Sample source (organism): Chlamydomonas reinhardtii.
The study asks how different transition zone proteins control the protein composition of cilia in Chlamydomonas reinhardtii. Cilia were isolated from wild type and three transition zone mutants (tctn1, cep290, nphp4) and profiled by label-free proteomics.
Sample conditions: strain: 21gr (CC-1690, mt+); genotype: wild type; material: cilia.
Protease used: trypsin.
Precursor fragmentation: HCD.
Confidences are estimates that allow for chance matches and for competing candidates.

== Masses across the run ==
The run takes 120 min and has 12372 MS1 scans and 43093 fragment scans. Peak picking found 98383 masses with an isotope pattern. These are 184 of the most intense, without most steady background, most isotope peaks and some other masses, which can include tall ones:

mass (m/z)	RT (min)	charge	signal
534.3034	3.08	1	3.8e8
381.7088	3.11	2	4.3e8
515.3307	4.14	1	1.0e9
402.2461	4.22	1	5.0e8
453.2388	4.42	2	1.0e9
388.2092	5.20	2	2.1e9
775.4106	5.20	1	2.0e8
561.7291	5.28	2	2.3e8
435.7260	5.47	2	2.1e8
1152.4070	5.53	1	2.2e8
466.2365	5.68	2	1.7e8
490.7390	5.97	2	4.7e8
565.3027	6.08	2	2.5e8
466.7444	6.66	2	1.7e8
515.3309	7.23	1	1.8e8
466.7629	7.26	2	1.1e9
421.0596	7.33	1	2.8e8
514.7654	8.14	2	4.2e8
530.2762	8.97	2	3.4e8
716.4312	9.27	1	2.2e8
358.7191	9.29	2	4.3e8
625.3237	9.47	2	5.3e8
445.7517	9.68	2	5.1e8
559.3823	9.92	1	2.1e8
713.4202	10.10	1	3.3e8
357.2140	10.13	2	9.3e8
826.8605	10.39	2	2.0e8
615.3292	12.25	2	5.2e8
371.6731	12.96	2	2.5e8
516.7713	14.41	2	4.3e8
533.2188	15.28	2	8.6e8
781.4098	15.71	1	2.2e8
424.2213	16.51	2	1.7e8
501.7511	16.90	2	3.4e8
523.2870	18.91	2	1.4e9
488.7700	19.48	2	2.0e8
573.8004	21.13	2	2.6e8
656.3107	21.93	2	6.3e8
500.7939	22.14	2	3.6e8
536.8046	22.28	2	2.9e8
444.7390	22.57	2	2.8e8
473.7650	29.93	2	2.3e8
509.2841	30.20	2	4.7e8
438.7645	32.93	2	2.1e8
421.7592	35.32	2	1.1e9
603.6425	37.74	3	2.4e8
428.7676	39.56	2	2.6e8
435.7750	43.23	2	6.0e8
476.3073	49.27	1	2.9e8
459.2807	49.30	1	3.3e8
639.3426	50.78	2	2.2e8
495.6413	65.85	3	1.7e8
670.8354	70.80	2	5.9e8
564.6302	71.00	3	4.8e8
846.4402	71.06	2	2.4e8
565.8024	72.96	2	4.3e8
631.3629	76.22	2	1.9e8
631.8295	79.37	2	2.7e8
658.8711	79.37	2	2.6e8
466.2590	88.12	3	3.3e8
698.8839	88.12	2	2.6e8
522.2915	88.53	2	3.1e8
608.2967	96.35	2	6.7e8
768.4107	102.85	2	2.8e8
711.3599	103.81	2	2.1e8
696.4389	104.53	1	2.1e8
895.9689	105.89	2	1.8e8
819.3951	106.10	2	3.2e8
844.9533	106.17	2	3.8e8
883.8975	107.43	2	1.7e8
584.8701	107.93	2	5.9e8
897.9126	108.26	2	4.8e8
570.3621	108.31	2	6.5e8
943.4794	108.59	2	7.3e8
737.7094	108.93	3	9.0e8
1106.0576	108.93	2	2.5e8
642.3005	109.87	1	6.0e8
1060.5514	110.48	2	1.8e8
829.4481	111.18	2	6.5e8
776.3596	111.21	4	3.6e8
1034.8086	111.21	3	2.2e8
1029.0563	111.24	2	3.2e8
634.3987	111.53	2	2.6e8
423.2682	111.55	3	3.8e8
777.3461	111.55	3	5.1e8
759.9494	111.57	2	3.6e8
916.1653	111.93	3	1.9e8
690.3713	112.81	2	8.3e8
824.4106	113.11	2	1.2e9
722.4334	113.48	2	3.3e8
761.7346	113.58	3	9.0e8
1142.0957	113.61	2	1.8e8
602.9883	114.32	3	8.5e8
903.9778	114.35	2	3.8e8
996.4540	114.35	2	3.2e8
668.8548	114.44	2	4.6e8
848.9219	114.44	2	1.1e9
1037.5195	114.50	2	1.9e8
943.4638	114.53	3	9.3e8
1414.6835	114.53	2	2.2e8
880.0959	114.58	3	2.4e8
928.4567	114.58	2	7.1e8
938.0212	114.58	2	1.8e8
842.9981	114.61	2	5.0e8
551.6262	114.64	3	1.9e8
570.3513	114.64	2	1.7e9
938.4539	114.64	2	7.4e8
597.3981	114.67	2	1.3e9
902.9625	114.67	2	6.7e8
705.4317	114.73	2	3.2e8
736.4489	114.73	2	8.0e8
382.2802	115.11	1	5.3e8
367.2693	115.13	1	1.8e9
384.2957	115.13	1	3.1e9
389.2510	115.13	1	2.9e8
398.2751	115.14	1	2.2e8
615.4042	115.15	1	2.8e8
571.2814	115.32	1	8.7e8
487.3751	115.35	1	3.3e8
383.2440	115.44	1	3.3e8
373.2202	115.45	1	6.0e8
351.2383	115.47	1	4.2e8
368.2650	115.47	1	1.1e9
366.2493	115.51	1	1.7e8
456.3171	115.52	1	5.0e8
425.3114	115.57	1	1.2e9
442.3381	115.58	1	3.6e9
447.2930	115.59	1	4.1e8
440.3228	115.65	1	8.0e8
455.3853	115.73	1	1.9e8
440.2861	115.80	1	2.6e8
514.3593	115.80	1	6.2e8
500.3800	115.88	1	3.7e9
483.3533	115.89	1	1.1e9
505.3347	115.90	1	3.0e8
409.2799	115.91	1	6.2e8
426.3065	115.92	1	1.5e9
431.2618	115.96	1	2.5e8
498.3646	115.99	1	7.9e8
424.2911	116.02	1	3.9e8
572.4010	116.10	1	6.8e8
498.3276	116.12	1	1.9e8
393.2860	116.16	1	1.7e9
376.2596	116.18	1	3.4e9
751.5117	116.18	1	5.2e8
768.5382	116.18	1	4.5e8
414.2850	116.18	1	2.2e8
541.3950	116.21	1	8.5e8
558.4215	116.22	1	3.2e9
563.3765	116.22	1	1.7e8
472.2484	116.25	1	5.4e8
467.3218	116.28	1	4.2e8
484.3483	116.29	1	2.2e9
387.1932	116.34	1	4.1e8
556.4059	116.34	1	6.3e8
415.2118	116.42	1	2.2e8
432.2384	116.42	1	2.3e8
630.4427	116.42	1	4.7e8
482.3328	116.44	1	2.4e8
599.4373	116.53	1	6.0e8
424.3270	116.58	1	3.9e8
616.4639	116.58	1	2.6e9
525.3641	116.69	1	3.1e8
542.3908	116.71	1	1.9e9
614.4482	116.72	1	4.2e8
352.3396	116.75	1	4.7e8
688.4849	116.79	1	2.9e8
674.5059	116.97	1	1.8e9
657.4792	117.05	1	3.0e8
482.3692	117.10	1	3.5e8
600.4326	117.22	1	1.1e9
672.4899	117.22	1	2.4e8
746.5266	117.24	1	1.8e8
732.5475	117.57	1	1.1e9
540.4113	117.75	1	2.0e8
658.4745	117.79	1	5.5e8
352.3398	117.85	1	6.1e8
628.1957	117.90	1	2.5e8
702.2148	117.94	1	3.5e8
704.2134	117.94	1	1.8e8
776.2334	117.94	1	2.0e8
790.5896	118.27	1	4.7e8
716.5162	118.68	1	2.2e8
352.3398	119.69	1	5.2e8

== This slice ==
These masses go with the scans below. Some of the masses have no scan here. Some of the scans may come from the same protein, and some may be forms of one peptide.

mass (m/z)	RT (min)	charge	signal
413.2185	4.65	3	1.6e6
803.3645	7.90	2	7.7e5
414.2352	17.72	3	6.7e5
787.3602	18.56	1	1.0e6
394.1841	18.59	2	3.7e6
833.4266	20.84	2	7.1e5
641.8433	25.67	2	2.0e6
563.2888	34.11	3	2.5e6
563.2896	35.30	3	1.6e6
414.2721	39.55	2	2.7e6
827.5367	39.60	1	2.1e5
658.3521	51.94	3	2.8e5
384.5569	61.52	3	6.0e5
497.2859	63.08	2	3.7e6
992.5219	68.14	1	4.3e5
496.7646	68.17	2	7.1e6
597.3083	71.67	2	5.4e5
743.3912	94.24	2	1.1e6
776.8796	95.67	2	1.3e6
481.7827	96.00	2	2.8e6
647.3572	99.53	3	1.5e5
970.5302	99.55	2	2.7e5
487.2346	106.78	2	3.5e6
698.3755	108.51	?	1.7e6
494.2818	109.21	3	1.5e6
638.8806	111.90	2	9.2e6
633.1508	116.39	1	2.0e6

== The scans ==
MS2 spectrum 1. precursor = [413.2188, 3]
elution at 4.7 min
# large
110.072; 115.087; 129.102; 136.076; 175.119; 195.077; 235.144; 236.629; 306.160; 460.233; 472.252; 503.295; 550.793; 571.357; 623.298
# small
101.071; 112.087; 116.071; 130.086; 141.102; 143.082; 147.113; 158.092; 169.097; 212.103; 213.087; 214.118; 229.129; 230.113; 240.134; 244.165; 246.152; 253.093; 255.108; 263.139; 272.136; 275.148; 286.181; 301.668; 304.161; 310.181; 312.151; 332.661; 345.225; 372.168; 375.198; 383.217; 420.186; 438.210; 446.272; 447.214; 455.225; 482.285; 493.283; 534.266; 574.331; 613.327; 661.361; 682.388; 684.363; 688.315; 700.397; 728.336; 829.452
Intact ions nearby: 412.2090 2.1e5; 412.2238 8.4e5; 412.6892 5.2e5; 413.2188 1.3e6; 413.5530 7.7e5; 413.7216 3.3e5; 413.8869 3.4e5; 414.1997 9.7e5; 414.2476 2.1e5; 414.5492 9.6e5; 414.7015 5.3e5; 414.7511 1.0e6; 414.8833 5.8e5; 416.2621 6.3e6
Peaks accounted for:
  175.119 y1
  246.152 y2
  345.225 y3
  446.272 y4
  503.295 y5
  574.331 y6
  661.361 y7
  829.452 y9
  493.283 y10++
  550.793 y11++
  253.093 b2
  332.661 b6++
  447.214 b9++
  158.092 y1-NH3
  229.129 y2-NH3
  438.210 b9-H2O++
  212.103 internal ASA-H2O
  230.113 internal ASA
  110.072 Imm-H
  112.087 Imm-R-NH3
Candidate: HDRPASAGTVAR (99%)
Protein: Uncharacterized protein (CHLRE_16g667800v5, A0A2K3CUF4)
Probably mixed in: AAAMVAHR [z=2] - b2 143.082, b3 214.118, y3 383.217, y4 482.285, y5 613.327, y6 684.363

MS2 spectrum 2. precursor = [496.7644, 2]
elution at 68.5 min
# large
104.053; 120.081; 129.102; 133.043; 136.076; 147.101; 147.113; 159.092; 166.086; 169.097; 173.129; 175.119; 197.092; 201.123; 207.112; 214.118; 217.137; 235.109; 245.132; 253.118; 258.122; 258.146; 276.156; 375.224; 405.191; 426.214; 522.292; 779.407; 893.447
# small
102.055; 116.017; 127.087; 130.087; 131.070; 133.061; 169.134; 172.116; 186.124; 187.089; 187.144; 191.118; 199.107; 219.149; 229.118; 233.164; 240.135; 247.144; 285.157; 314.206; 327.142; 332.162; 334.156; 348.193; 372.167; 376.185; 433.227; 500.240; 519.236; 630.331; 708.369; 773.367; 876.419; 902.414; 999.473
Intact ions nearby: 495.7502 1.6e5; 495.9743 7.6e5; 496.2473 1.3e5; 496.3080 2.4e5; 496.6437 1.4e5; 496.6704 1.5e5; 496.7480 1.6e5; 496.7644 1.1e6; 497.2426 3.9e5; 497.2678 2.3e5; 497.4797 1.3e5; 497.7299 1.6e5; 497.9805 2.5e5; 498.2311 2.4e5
Peaks accounted for:
  147.113 y1
  276.156 y2
  375.224 y3
  522.292 y4
  708.369 y5
  779.407 y6
  893.447 y7
  214.118 b2
  285.157 b3
  129.102 y1-H2O
  130.087 y1-NH3
  258.146 y2-H2O
  876.419 y7-NH3
  197.092 b2-NH3
  186.124 a2
  372.167 internal NAW
  376.185 internal FVE
  405.191 internal AWF
  519.236 internal NAWF
  102.055 Imm-E
  120.081 Imm-F
  159.092 Imm-W
Candidate: VNAWFVEK (99%)
Protein: ATPase AAA-type core domain-containing protein (CHLRE_07g325762v5, A0A2K3DJI6)

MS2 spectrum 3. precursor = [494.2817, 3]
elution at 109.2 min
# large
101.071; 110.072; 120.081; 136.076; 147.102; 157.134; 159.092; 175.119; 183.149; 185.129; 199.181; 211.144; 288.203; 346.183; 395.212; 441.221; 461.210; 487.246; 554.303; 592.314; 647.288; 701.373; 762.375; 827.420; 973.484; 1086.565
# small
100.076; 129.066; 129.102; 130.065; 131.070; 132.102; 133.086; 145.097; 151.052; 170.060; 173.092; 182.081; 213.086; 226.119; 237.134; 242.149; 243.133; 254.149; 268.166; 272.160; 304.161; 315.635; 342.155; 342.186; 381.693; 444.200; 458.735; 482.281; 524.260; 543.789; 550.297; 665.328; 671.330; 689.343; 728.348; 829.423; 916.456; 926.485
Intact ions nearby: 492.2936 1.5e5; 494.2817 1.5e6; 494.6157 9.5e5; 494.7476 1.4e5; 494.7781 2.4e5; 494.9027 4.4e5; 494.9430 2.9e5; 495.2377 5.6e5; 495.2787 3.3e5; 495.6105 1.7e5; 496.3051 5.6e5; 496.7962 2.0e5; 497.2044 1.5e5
Peaks accounted for:
  175.119 y1
  304.161 y2
  441.221 y3
  554.303 y4
  701.373 y5
  829.423 y6
  916.456 y7
  458.735 y7++
  973.484 y8
  487.246 y8++
  1086.565 y9
  543.789 y9++
  592.314 y10++
  395.212 y10+++
  185.129 b2
  342.186 y5-H2O++
  157.134 a2
  183.149 internal LP-CO
  211.144 internal LP
  268.166 internal PLG
  101.071 Imm-Q
  110.072 Imm-H
  120.081 Imm-F
Candidate: AILPLGSQFIHER (99%)
Protein: ATPase AAA-type core domain-containing protein (CHLRE_07g325762v5, A0A2K3DJI6)

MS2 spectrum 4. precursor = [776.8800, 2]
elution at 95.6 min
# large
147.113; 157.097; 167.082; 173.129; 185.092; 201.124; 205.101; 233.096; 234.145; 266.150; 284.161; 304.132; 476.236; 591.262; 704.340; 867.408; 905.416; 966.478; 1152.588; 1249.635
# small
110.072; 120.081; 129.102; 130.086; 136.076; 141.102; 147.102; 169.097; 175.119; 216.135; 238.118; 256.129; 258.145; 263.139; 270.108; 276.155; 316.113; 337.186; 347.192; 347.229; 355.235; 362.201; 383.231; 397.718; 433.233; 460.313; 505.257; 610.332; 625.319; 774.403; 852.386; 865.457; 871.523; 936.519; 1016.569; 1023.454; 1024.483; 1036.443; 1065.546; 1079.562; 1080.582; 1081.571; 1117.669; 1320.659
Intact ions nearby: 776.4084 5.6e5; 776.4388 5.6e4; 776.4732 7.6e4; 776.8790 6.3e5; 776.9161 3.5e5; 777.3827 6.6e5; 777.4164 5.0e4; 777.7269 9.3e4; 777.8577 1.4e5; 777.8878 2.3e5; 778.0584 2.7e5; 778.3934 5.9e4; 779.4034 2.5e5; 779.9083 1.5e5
Peaks accounted for:
  147.113 y1
  276.155 y2
  347.192 y3
  476.236 y4
  591.262 y5
  704.340 y6
  867.408 y7
  966.478 y8
  1065.546 y9
  1152.588 y10
  1249.635 y11
  625.319 y11++
  1320.659 y12
  233.096 b2
  304.132 b3
  129.102 y1-H2O
  130.086 y1-NH3
  258.145 y2-H2O
  205.101 a2
  141.102 internal AP-CO
  157.097 internal PS-CO
  167.082 internal PS-H2O
  169.097 internal AP
  185.092 internal PS
  238.118 internal APS-H2O
  256.129 internal APS
  263.139 internal VY
  266.150 internal PSV-H2O
  284.161 internal PSV
  316.113 internal DEA
  383.231 internal PSVV
  136.076 Imm-Y
Candidate: TMAPSVVYIDEAEK (99%)
Protein: ATPase AAA-type core domain-containing protein (CHLRE_07g325762v5, A0A2K3DJI6)

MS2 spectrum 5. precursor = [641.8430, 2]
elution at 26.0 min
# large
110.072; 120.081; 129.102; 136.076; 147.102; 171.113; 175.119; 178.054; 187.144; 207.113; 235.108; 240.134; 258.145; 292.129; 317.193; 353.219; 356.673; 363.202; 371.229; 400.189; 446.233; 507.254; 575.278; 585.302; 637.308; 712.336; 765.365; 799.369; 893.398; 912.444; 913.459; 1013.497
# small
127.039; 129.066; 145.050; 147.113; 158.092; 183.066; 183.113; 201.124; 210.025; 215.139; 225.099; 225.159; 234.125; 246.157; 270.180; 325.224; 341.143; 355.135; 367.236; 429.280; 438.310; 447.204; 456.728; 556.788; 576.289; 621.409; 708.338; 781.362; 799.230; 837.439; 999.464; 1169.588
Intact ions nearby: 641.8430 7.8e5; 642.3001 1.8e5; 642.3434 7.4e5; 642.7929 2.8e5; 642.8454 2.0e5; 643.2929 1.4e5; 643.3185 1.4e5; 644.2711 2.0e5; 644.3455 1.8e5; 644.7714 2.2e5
Peaks accounted for:
  175.119 y1
  246.157 y2
  317.193 y3
  446.233 y4
  575.278 y5
  712.336 y6
  356.673 y6++
  799.369 y7
  400.189 y7++
  912.444 y8
  456.728 y8++
  1013.497 y9
  507.254 y9++
  556.788 y10++
  1169.588 y11
  585.302 y11++
  171.113 b2
  270.180 b3
  371.229 b4
  837.439 b8
  158.092 y1-NH3
  781.362 y7-H2O
  576.289 y11-H2O++
  353.219 b4-H2O
  183.113 internal VT-H2O
  187.144 internal TL-CO
  201.124 internal VT
  215.139 internal TL
  225.099 internal SH
  240.134 internal GVT-H2O
  258.145 internal GVT
  110.072 Imm-H
Candidate: LGVTLSHEEAAR (99%)
Protein: ATPase AAA-type core domain-containing protein (CHLRE_07g325762v5, A0A2K3DJI6)

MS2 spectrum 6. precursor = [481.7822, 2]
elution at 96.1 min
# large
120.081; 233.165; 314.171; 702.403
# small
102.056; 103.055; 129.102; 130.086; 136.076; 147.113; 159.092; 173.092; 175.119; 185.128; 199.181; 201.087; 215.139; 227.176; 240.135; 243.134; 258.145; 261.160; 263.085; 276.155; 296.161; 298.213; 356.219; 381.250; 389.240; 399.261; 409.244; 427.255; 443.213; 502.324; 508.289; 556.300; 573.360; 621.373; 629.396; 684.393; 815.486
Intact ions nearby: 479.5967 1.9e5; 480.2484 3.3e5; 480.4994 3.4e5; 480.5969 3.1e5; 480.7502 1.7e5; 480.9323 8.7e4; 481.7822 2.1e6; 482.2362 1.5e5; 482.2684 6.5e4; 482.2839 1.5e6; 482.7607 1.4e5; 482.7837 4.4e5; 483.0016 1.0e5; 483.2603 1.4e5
Peaks accounted for:
  147.113 y1
  276.155 y2
  389.240 y3
  502.324 y4
  573.360 y5
  702.403 y6
  815.486 y7
  261.160 b2
  129.102 y1-H2O
  130.086 y1-NH3
  258.145 y2-H2O
  684.393 y6-H2O
  233.165 a2
  173.092 internal EA-CO
  185.128 internal AL
  199.181 internal LI-CO
  201.087 internal EA
  215.139 internal LE-CO
  227.176 internal LI
  243.134 internal LE
  296.161 internal LEA-H2O
  298.213 internal ALI
  314.171 internal LEA
  356.219 internal LIE
  427.255 internal LEAL
  102.056 Imm-E
  120.081 Imm-F
Candidate: FLEALIEK (99%)
Protein: ATPase AAA-type core domain-containing protein (CHLRE_07g325762v5, A0A2K3DJI6)

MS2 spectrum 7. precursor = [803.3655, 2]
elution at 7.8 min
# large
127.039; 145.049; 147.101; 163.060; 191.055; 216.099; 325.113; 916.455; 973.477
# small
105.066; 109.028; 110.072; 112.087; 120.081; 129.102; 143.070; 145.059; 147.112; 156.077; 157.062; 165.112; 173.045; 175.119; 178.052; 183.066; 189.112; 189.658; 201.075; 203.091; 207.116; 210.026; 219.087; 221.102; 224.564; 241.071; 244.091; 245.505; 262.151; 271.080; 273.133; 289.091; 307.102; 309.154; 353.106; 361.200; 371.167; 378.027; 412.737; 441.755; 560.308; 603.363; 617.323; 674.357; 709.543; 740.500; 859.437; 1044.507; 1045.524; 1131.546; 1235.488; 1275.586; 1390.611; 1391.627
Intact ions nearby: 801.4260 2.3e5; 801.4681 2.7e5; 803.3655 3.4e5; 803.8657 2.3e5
Peaks accounted for:
  175.119 y1
  262.151 y2
  560.308 y6
  674.357 y8
  859.437 y11
  916.455 y12
  973.477 y13
  1044.507 y14
  1131.546 y15
  1275.586 y17
  1390.611 y18
  216.099 b2
  112.087 Imm-R-NH3
Candidate: SQDGSSAGGGGAGGAGGLSR (99%)
Protein: Uncharacterized protein (CHLRE_17g731001v5, A0A2K3CR03)

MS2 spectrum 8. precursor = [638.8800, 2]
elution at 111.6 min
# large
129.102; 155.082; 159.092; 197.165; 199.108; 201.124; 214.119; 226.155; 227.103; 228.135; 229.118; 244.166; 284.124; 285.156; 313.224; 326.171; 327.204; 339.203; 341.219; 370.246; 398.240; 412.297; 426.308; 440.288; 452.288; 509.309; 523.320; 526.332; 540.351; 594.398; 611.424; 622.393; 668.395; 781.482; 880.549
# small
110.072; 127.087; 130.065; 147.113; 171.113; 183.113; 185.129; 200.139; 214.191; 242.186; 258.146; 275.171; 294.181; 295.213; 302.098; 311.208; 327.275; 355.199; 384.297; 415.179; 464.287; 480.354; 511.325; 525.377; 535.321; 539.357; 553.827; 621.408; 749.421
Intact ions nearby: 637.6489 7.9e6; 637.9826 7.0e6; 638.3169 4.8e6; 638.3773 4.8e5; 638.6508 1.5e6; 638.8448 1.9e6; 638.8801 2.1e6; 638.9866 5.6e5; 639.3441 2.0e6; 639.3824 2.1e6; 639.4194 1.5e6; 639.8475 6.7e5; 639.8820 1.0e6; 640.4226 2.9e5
Peaks accounted for:
  147.113 y1
  244.166 y2
  440.288 y4
  539.357 y5
  668.395 y6
  781.482 y7
  880.549 y8
  553.827 y10++
  171.113 b2
  129.102 y1-H2O
  226.155 y2-H2O
Candidate: LGPEVLEVPVPK (99%)
Protein: ATPase AAA-type core domain-containing protein (CHLRE_07g325762v5, A0A2K3DJI6)

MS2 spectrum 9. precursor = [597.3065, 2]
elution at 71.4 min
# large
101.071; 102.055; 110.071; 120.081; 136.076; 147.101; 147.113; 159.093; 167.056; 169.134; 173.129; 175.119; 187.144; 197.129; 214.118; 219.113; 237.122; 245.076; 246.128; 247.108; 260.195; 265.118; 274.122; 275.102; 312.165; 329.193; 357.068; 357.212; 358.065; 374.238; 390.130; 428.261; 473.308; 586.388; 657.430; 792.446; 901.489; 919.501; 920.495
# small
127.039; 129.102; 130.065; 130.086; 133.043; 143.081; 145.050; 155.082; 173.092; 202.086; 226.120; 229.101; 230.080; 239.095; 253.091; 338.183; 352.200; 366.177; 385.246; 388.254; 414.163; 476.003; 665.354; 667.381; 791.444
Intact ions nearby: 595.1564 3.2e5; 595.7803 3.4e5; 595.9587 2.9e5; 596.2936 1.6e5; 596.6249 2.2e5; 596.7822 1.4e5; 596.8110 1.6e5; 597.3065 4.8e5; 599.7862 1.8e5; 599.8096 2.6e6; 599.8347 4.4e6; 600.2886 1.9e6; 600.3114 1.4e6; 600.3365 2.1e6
Peaks accounted for:
  147.113 y1
  260.195 y2
  374.238 y3
  473.308 y4
  586.388 y5
  657.430 y6
  901.489 y8
  129.102 y1-H2O
  130.086 y1-NH3
  357.212 y3-NH3
  275.102 b2-H2O
  390.130 b3-H2O
  102.055 a1
  265.118 a2
  136.076 Imm-Y
Candidate: EYDEAIVNLK (99%)
Protein: ATPase AAA-type core domain-containing protein (CHLRE_07g325762v5, A0A2K3DJI6)

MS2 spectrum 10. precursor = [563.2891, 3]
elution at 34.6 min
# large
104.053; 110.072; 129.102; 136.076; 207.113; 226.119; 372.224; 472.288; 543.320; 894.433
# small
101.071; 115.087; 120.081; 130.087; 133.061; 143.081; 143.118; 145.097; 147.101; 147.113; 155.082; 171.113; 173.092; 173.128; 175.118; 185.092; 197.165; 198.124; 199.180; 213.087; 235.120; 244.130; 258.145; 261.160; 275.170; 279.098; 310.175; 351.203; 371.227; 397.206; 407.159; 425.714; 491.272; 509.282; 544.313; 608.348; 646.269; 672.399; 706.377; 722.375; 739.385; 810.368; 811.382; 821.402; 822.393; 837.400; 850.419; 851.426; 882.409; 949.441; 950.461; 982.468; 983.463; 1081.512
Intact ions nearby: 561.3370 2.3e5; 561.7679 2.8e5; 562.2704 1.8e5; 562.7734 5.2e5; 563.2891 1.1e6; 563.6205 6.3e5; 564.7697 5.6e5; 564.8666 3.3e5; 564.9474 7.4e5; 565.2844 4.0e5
Peaks accounted for:
  147.113 y1
  275.170 y2
  372.224 y3
  509.282 y4
  608.348 y5
  739.385 y6
  982.468 y8
  371.227 b3
  543.320 b5
  706.377 b6
  821.402 b7
  129.102 y1-H2O
  130.087 y1-NH3
  258.145 y2-NH3
  491.272 y4-H2O
  722.375 y6-NH3
  850.419 y7-NH3
  425.714 y7-NH3++
  145.097 internal TA-CO
  155.082 internal TA-H2O
  173.092 internal TA
  198.124 internal PQ-CO
  226.119 internal PQ
  235.120 internal HP
  279.098 internal YD
  101.071 Imm-Q
  104.053 Imm-M
  110.072 Imm-H
  136.076 Imm-Y
  983.463 y8 M+1
Candidate: KLETAYDQMVHPQK (99%)
Protein: ATPase AAA-type core domain-containing protein (CHLRE_07g325762v5, A0A2K3DJI6)

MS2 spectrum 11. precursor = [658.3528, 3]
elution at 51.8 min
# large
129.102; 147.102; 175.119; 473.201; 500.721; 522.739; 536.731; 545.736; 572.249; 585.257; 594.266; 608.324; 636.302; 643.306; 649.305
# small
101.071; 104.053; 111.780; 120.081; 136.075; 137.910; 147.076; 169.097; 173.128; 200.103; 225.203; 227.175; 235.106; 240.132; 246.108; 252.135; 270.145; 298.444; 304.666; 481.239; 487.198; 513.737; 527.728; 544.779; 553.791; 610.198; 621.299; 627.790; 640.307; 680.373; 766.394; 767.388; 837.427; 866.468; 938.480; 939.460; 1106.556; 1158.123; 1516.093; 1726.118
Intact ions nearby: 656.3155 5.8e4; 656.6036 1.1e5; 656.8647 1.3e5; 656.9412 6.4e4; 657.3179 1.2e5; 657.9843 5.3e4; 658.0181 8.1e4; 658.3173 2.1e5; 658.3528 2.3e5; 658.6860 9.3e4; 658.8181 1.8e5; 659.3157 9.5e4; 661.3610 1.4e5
Peaks accounted for:
  175.119 y1
  608.324 y6
  304.666 y6++
  766.394 y8
  837.427 y9
  938.480 y10
  1106.556 y12
  553.791 y12++
  200.103 b2
  866.468 b9
  544.779 y12-H2O++
  680.373 b7-H2O
  101.071 a1
Candidate: QASLQVAPAPATAGTPAAGHR as its M+1 isotope (90%)
Protein: Uncharacterized protein (CHLRE_17g731001v5, A0A2K3CR03)

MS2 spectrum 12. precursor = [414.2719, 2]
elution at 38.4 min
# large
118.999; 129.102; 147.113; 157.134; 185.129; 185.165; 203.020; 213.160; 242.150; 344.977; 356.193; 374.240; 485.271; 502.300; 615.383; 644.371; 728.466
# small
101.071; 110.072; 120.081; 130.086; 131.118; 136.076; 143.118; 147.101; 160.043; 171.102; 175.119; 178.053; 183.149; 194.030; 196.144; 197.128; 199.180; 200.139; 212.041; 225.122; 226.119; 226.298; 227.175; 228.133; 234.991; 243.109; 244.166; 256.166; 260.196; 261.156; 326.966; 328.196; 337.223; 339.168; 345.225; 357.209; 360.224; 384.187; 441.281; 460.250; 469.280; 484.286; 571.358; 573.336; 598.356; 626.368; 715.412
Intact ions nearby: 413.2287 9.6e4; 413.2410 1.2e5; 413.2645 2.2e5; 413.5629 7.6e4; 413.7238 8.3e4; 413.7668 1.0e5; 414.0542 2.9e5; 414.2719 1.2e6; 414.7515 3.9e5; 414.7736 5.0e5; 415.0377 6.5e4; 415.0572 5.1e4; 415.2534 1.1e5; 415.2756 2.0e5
Peaks accounted for:
  147.113 y1
  260.196 y2
  374.240 y3
  502.300 y4
  615.383 y5
  728.466 y6
  213.160 b2
  129.102 y1-H2O
  130.086 y1-NH3
  484.286 y4-H2O
  485.271 y4-NH3
  598.356 y5-NH3
  185.165 a2
  356.193 internal LQN
  469.280 internal LLQN
  101.071 Imm-Q
Candidate: VLLQNLK (99%)
Protein: ATPase AAA-type core domain-containing protein (CHLRE_07g325762v5, A0A2K3DJI6)

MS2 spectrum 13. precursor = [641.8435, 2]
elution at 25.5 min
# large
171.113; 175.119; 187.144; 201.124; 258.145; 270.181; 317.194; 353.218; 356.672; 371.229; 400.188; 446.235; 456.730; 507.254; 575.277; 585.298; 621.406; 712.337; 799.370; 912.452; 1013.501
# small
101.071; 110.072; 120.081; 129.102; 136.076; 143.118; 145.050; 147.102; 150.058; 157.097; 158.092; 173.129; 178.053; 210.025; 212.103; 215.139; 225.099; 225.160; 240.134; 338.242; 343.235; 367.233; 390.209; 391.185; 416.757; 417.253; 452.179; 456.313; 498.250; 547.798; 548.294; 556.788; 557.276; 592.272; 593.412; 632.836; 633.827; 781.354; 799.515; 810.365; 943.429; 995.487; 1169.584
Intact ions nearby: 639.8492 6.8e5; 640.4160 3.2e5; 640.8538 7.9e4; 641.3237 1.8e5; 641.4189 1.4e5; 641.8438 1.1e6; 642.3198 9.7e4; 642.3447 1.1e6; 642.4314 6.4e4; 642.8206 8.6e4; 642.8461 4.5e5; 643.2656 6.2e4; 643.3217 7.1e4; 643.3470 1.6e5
The same precursor as scan 5. Recurring here: that scan's y7++, y8, y8++, y9, y9++, y10++, y11 and y11++.
Peaks accounted for:
  175.119 y1
  317.194 y3
  446.235 y4
  575.277 y5
  712.337 y6
  356.672 y6++
  799.370 y7
  400.188 y7++
  912.452 y8
  456.730 y8++
  1013.501 y9
  507.254 y9++
  556.788 y10++
  1169.584 y11
  585.298 y11++
  171.113 b2
  270.181 b3
  371.229 b4
  158.092 y1-NH3
  781.354 y7-H2O
  391.185 y7-H2O++
  995.487 y9-H2O
  498.250 y9-H2O++
  353.218 b4-H2O
  143.118 a2
  343.235 a4
  632.836 precursor-H2O++
  129.102 internal GV-CO
  157.097 internal GV
  173.129 internal VT-CO
  187.144 internal TL-CO
  201.124 internal VT
  215.139 internal TL
  225.099 internal SH
  240.134 internal GVT-H2O
  258.145 internal GVT
  110.072 Imm-H
Candidate: LGVTLSHEEAAR (99%)
Protein: ATPase AAA-type core domain-containing protein (CHLRE_07g325762v5, A0A2K3DJI6)

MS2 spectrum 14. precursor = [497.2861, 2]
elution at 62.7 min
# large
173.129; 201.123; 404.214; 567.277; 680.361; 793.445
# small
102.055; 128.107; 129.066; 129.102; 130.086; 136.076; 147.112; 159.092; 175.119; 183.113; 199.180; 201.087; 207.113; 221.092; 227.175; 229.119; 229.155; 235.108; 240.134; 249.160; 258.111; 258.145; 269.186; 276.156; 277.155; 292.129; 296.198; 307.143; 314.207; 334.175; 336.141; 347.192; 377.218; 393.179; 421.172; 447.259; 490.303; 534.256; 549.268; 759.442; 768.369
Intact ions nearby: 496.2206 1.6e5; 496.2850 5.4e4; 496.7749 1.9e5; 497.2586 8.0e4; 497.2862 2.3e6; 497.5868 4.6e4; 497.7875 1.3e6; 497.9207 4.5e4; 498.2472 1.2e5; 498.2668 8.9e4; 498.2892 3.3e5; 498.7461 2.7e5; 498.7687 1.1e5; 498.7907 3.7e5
Peaks accounted for:
  147.112 y1
  276.156 y2
  347.192 y3
  404.214 y4
  567.277 y5
  680.361 y6
  793.445 y7
  201.123 b2
  314.207 b3
  129.102 y1-H2O
  130.086 y1-NH3
  258.145 y2-H2O
  549.268 y5-H2O
  183.113 b2-H2O
  296.198 b3-H2O
  173.129 a2
  129.066 internal GA
  199.180 internal LL-CO
  201.087 internal AE
  221.092 internal YG
  227.175 internal LL
  249.160 internal LY-CO
  258.111 internal GAE
  277.155 internal LY
  292.129 internal YGA
  334.175 internal LYG
  421.172 internal YGAE
  447.259 internal LLYG
  102.055 Imm-E
  136.076 Imm-Y
Candidate: SLLLYGAEK (99%)
Protein: ATPase AAA-type core domain-containing protein (CHLRE_07g325762v5, A0A2K3DJI6)

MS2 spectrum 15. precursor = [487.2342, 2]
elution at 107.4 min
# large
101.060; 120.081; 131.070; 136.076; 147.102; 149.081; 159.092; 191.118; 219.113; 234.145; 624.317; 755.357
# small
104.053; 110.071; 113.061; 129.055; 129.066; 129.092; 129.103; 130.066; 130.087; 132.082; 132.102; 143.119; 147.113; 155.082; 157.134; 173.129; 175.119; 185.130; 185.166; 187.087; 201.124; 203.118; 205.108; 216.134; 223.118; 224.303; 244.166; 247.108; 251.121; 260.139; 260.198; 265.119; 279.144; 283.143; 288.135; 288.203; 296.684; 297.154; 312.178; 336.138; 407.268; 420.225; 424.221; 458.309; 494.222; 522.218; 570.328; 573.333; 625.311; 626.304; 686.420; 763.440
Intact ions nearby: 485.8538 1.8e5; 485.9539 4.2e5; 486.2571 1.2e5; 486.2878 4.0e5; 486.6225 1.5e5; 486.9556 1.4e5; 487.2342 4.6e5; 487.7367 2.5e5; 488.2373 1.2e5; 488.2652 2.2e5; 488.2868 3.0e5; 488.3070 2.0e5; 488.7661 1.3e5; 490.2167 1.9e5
Peaks accounted for:
  147.113 y1
  234.145 y2
  420.225 y3
  624.317 y5
  755.357 y6
  219.113 b2
  129.103 y1-H2O
  130.087 y1-NH3
  216.134 y2-H2O
  191.118 a2
  336.138 internal FMG
  522.218 internal MGFW
  104.053 Imm-M
  120.081 Imm-F
  159.092 Imm-W
Candidate: AFMGFWSK (98%)
Protein: ATPase AAA-type core domain-containing protein (CHLRE_07g325762v5, A0A2K3DJI6)

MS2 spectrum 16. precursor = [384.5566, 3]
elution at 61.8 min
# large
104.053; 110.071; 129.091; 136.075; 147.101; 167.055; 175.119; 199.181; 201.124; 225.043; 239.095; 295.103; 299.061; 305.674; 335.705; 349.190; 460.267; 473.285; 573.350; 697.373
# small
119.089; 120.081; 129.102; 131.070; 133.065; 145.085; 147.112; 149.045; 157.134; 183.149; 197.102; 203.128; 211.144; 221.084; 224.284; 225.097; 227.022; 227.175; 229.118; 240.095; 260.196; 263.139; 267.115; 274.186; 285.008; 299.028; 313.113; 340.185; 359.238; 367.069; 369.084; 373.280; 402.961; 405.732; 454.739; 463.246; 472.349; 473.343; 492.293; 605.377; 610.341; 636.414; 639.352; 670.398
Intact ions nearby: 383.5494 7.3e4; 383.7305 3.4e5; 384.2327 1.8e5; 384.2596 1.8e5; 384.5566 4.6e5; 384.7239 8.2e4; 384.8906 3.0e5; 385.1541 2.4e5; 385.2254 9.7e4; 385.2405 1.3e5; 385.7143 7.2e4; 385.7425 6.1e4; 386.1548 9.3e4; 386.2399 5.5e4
Peaks accounted for:
  175.119 y1
  359.238 y3
  473.285 y4
  610.341 y5
  305.674 y5++
  697.373 y6
  349.190 y6++
  405.732 y7++
  463.246 y8++
  227.175 b2
  340.185 y6-H2O++
  199.181 a2
  110.071 Imm-H
Candidate: LLDLSHNALR (99%)
Protein: Uncharacterized protein (CHLRE_03g205697v5, A0A2K3DZT4)

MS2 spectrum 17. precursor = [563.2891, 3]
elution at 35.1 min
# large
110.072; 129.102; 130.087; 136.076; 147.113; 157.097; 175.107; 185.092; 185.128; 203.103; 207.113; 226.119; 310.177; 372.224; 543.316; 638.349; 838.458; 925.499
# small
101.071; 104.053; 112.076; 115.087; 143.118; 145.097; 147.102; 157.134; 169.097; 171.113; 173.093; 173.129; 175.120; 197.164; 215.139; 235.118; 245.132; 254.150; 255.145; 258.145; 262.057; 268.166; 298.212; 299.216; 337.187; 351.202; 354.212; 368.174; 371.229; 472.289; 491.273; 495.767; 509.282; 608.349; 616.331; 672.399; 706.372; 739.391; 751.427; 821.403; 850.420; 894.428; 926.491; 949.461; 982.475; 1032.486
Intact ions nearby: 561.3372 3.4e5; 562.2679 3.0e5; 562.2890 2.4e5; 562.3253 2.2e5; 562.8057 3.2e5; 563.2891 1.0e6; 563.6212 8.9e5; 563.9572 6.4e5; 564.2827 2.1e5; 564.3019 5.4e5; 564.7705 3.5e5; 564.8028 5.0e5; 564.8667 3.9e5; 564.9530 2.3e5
Same precursor as scan 10. Shared peaks include that scan's b6, b7, y1, y3, y4, y5, y6 and y8.
Peaks accounted for:
  147.113 y1
  372.224 y3
  509.282 y4
  255.145 y4++
  608.349 y5
  739.391 y6
  982.475 y8
  371.229 b3
  543.316 b5
  706.372 b6
  821.403 b7
  949.461 b8
  129.102 y1-H2O
  130.087 y1-NH3
  258.145 y2-NH3
  354.212 y3-H2O
  491.273 y4-H2O
  850.420 y7-NH3
  368.174 internal MVH
  101.071 Imm-Q
  104.053 Imm-M
  110.072 Imm-H
  136.076 Imm-Y
Candidate: KLETAYDQMVHPQK (99%)
Protein: ATPase AAA-type core domain-containing protein (CHLRE_07g325762v5, A0A2K3DJI6)

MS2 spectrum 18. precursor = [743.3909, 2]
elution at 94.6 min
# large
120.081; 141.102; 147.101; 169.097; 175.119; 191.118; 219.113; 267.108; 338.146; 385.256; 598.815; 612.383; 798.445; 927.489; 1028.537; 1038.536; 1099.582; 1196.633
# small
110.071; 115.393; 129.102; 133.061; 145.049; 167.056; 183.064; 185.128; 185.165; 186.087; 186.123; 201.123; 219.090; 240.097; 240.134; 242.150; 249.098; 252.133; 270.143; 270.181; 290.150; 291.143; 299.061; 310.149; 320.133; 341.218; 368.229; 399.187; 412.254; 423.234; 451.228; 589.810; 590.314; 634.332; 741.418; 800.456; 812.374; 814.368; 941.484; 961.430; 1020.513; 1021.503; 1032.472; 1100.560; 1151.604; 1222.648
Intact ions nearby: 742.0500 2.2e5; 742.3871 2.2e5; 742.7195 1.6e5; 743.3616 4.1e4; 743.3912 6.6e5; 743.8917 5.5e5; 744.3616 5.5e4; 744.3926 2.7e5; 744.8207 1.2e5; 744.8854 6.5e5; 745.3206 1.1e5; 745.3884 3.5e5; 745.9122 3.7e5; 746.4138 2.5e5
Peaks accounted for:
  175.119 y1
  385.256 y3
  612.383 y6
  741.418 y7
  798.445 y8
  927.489 y9
  1028.537 y10
  1099.582 y11
  1196.633 y12
  598.815 y12++
  634.332 y13++
  219.113 b2
  290.150 b3
  368.229 y3-NH3
  589.810 y12-H2O++
  191.118 a2
  141.102 internal AP-CO
  169.097 internal AP
  240.134 internal AAP
  252.133 internal PAT-H2O
  270.143 internal PAT
  399.187 internal PATE
  120.081 Imm-F
  590.314 y12-H2O++ M+1
Candidate: FAAPATEGEGGLPIR (99%)
Protein: Uncharacterized protein (CHLRE_03g205697v5, A0A2K3DZT4)

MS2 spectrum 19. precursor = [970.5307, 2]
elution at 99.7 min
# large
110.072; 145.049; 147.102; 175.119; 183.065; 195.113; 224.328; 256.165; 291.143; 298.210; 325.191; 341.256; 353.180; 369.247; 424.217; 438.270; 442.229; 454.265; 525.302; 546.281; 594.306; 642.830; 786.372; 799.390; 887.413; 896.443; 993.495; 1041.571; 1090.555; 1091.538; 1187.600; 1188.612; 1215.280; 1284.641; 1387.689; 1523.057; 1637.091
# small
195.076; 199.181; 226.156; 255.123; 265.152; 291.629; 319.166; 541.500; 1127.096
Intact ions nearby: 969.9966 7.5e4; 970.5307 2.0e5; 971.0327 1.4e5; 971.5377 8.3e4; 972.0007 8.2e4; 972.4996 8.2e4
Peaks accounted for:
  799.390 y9
  896.443 y10
  993.495 y11
  1090.555 y12
  1187.600 y13
  594.306 y13++
  1284.641 y14
  642.830 y14++
  298.210 b3
  369.247 b4
  199.181 a2
  341.256 a4
  256.165 internal IAA
  353.180 internal PPTG
  1188.612 y13 M+1
Candidate: IIAAISSPPPPPPTGPGADGK (90%)
Protein: Uncharacterized protein (CHLRE_03g205697v5, A0A2K3DZT4)

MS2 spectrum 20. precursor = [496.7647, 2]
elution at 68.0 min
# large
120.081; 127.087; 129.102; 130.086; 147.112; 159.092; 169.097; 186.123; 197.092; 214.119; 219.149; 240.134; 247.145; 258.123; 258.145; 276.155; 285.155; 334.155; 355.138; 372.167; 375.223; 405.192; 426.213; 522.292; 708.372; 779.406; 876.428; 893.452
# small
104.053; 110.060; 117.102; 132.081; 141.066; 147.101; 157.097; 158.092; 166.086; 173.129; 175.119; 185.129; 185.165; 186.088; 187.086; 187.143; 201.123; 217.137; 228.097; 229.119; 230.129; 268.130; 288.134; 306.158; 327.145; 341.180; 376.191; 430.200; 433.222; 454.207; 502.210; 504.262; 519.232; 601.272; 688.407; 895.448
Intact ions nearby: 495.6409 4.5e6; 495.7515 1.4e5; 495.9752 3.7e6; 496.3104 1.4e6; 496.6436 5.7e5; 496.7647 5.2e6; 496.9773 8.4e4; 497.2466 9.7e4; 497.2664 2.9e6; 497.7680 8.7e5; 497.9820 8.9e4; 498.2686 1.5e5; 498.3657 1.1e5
Same precursor as scan 2. Recurring here: that scan's b3, y1, y2, y3, y4, y5, y6 and y7.
Peaks accounted for:
  147.112 y1
  276.155 y2
  375.223 y3
  522.292 y4
  708.372 y5
  779.406 y6
  893.452 y7
  214.119 b2
  285.155 b3
  129.102 y1-H2O
  130.086 y1-NH3
  258.145 y2-H2O
  876.428 y7-NH3
  197.092 b2-NH3
  268.130 b3-NH3
  454.207 b4-NH3
  601.272 b5-NH3
  186.123 a2
  158.092 internal NA-CO
  186.088 internal NA
  201.123 internal VE-CO
  219.149 internal FV-CO
  229.119 internal VE
  230.129 internal AW-CO
  247.145 internal FV
  258.123 internal AW
  306.158 internal WF-CO
  334.155 internal WF
  372.167 internal NAW
  405.192 internal AWF
  433.222 internal WFV
  504.262 internal AWFV
  519.232 internal NAWF
  120.081 Imm-F
  159.092 Imm-W
Candidate: VNAWFVEK (99%)
Protein: ATPase AAA-type core domain-containing protein (CHLRE_07g325762v5, A0A2K3DJI6)

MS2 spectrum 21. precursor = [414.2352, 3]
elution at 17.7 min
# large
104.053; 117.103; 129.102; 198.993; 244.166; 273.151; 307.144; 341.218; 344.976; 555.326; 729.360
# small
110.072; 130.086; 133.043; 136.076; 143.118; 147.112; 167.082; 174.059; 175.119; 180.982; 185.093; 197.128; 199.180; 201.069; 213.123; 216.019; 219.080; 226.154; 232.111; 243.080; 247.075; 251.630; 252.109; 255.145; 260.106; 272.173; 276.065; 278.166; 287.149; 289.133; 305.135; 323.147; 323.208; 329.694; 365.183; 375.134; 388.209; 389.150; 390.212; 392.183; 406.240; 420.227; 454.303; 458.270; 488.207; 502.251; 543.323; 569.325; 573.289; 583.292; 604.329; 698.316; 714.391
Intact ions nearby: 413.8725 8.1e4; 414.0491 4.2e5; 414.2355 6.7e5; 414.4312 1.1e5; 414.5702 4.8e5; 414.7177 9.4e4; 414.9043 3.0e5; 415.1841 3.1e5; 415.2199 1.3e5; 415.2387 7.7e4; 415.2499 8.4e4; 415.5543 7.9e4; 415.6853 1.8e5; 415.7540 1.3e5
Peaks accounted for:
  175.119 y1
  272.173 y2
  458.270 y4
  555.326 y5
  278.166 y5++
  388.209 b3
  502.251 b4
  251.630 b4++
  573.289 b5
  287.149 b5++
  255.145 y2-NH3
  323.147 internal HNA
  110.072 Imm-H
Candidate: LHHNALPSVPR (99%)
Protein: Uncharacterized protein (CHLRE_03g205697v5, A0A2K3DZT4)

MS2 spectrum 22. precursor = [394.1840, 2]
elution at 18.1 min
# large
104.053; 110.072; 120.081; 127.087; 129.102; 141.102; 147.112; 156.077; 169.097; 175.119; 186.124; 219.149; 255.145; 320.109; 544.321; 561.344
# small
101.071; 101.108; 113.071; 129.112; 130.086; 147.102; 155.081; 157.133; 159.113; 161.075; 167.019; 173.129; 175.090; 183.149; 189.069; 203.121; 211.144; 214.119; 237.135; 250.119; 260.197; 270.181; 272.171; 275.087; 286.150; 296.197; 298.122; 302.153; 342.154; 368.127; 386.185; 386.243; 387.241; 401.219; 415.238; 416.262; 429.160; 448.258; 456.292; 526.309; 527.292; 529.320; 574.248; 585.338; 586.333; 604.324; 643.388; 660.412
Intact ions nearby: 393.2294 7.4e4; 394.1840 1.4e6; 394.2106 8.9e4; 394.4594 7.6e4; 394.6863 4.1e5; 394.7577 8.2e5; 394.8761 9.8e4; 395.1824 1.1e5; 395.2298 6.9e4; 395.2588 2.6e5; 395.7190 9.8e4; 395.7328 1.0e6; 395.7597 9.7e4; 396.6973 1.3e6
Peaks accounted for:
  156.077 y1
  255.145 y2
  386.185 y3
  574.248 y5
  214.119 b2
  237.135 y2-H2O
  186.124 a2
  320.109 internal GMM
  104.053 Imm-M
  110.072 Imm-H
Candidate: NVGMMVH (85%)
Protein: ATPase AAA-type core domain-containing protein (CHLRE_07g325762v5, A0A2K3DJI6)

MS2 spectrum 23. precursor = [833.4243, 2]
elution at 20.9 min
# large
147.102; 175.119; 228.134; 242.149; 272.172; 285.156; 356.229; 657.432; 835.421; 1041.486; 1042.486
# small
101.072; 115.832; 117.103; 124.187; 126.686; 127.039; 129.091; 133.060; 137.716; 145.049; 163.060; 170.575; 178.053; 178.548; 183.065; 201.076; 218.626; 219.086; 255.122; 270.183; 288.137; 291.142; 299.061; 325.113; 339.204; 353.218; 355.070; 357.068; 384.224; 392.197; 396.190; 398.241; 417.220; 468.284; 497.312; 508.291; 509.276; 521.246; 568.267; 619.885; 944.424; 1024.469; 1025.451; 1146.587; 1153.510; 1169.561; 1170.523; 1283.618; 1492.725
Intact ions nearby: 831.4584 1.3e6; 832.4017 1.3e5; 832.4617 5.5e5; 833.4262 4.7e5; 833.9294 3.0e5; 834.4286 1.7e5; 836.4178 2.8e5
Peaks accounted for:
  175.119 y1
  417.220 y5
  944.424 y14
  1041.486 y15
  521.246 y15++
  228.134 b2
  285.156 b3
  384.224 b4
  497.312 b5
  356.229 a4
  270.183 internal GVL
  339.204 internal LQP
  398.241 internal QGVL
  101.072 Imm-Q
  1042.486 y15 M+1
Candidate: VQGVLQPGGGGGGGGAGGGAR (90%)
Protein: Uncharacterized protein (CHLRE_03g205697v5, A0A2K3DZT4)

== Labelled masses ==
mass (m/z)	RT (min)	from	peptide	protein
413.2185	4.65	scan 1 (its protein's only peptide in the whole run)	HDRPASAGTVAR	Uncharacterized protein (A0A2K3CUF4) (rests on one peptide)
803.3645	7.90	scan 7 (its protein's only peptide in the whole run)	SQDGSSAGGGGAGGAGGLSR	Uncharacterized protein (A0A2K3CR03) (rests on one peptide)
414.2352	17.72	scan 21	LHHNALPSVPR	Uncharacterized protein (A0A2K3DZT4)
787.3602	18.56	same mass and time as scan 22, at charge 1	NVGMMVH	ATPase AAA-type core domain-containing protein (A0A2K3DJI6)
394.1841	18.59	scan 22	NVGMMVH	ATPase AAA-type core domain-containing protein (A0A2K3DJI6)
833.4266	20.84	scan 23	VQGVLQPGGGGGGGGAGGGAR	Uncharacterized protein (A0A2K3DZT4)
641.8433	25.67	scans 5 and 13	LGVTLSHEEAAR	ATPase AAA-type core domain-containing protein (A0A2K3DJI6)
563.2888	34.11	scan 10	KLETAYDQMVHPQK	ATPase AAA-type core domain-containing protein (A0A2K3DJI6)
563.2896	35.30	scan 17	KLETAYDQMVHPQK	ATPase AAA-type core domain-containing protein (A0A2K3DJI6)
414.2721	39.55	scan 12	VLLQNLK	ATPase AAA-type core domain-containing protein (A0A2K3DJI6)
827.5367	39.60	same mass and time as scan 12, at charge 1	VLLQNLK	ATPase AAA-type core domain-containing protein (A0A2K3DJI6)
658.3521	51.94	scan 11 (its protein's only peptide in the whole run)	QASLQVAPAPATAGTPAAGHR as its M+1 isotope	Uncharacterized protein (A0A2K3CR03) (rests on one peptide)
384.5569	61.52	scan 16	LLDLSHNALR	Uncharacterized protein (A0A2K3DZT4)
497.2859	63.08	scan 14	SLLLYGAEK	ATPase AAA-type core domain-containing protein (A0A2K3DJI6)
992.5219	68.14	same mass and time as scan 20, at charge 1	VNAWFVEK	ATPase AAA-type core domain-containing protein (A0A2K3DJI6)
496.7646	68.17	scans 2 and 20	VNAWFVEK	ATPase AAA-type core domain-containing protein (A0A2K3DJI6)
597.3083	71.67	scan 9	EYDEAIVNLK	ATPase AAA-type core domain-containing protein (A0A2K3DJI6)
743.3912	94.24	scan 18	FAAPATEGEGGLPIR	Uncharacterized protein (A0A2K3DZT4)
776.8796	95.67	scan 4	TMAPSVVYIDEAEK	ATPase AAA-type core domain-containing protein (A0A2K3DJI6)
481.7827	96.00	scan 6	FLEALIEK	ATPase AAA-type core domain-containing protein (A0A2K3DJI6)
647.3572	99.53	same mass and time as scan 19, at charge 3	IIAAISSPPPPPPTGPGADGK	Uncharacterized protein (A0A2K3DZT4)
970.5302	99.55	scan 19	IIAAISSPPPPPPTGPGADGK	Uncharacterized protein (A0A2K3DZT4)
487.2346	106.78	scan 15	AFMGFWSK	ATPase AAA-type core domain-containing protein (A0A2K3DJI6)
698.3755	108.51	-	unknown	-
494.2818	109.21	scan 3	AILPLGSQFIHER	ATPase AAA-type core domain-containing protein (A0A2K3DJI6)
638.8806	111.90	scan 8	LGPEVLEVPVPK	ATPase AAA-type core domain-containing protein (A0A2K3DJI6)
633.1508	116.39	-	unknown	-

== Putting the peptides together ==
- Scans 2, 3, 4, 5, 6, 8, 9, 10, 12, 13, 14, 15, 17, 20 and 22: 12 peptides of ATPase AAA-type core domain-containing protein (CHLRE_07g325762v5, A0A2K3DJI6). These scans cover residues 52-65, 108-119, 135-142, 201-212, 272-281, 300-307, 444-450, 554-566, 572-580, 614-620, 628-641 and 698-705 of its 836 residues.
- Scans 7 and 11: 2 peptides of Uncharacterized protein (CHLRE_17g731001v5, A0A2K3CR03). These scans cover residues 110-130 and 300-319 of its 1245 residues.
- Scans 16, 18, 19, 21 and 23: 5 peptides of Uncharacterized protein (CHLRE_03g205697v5, A0A2K3DZT4). These scans cover residues 214-228, 759-768, 785-795, 980-1000 and 1038-1058 of its 1152 residues.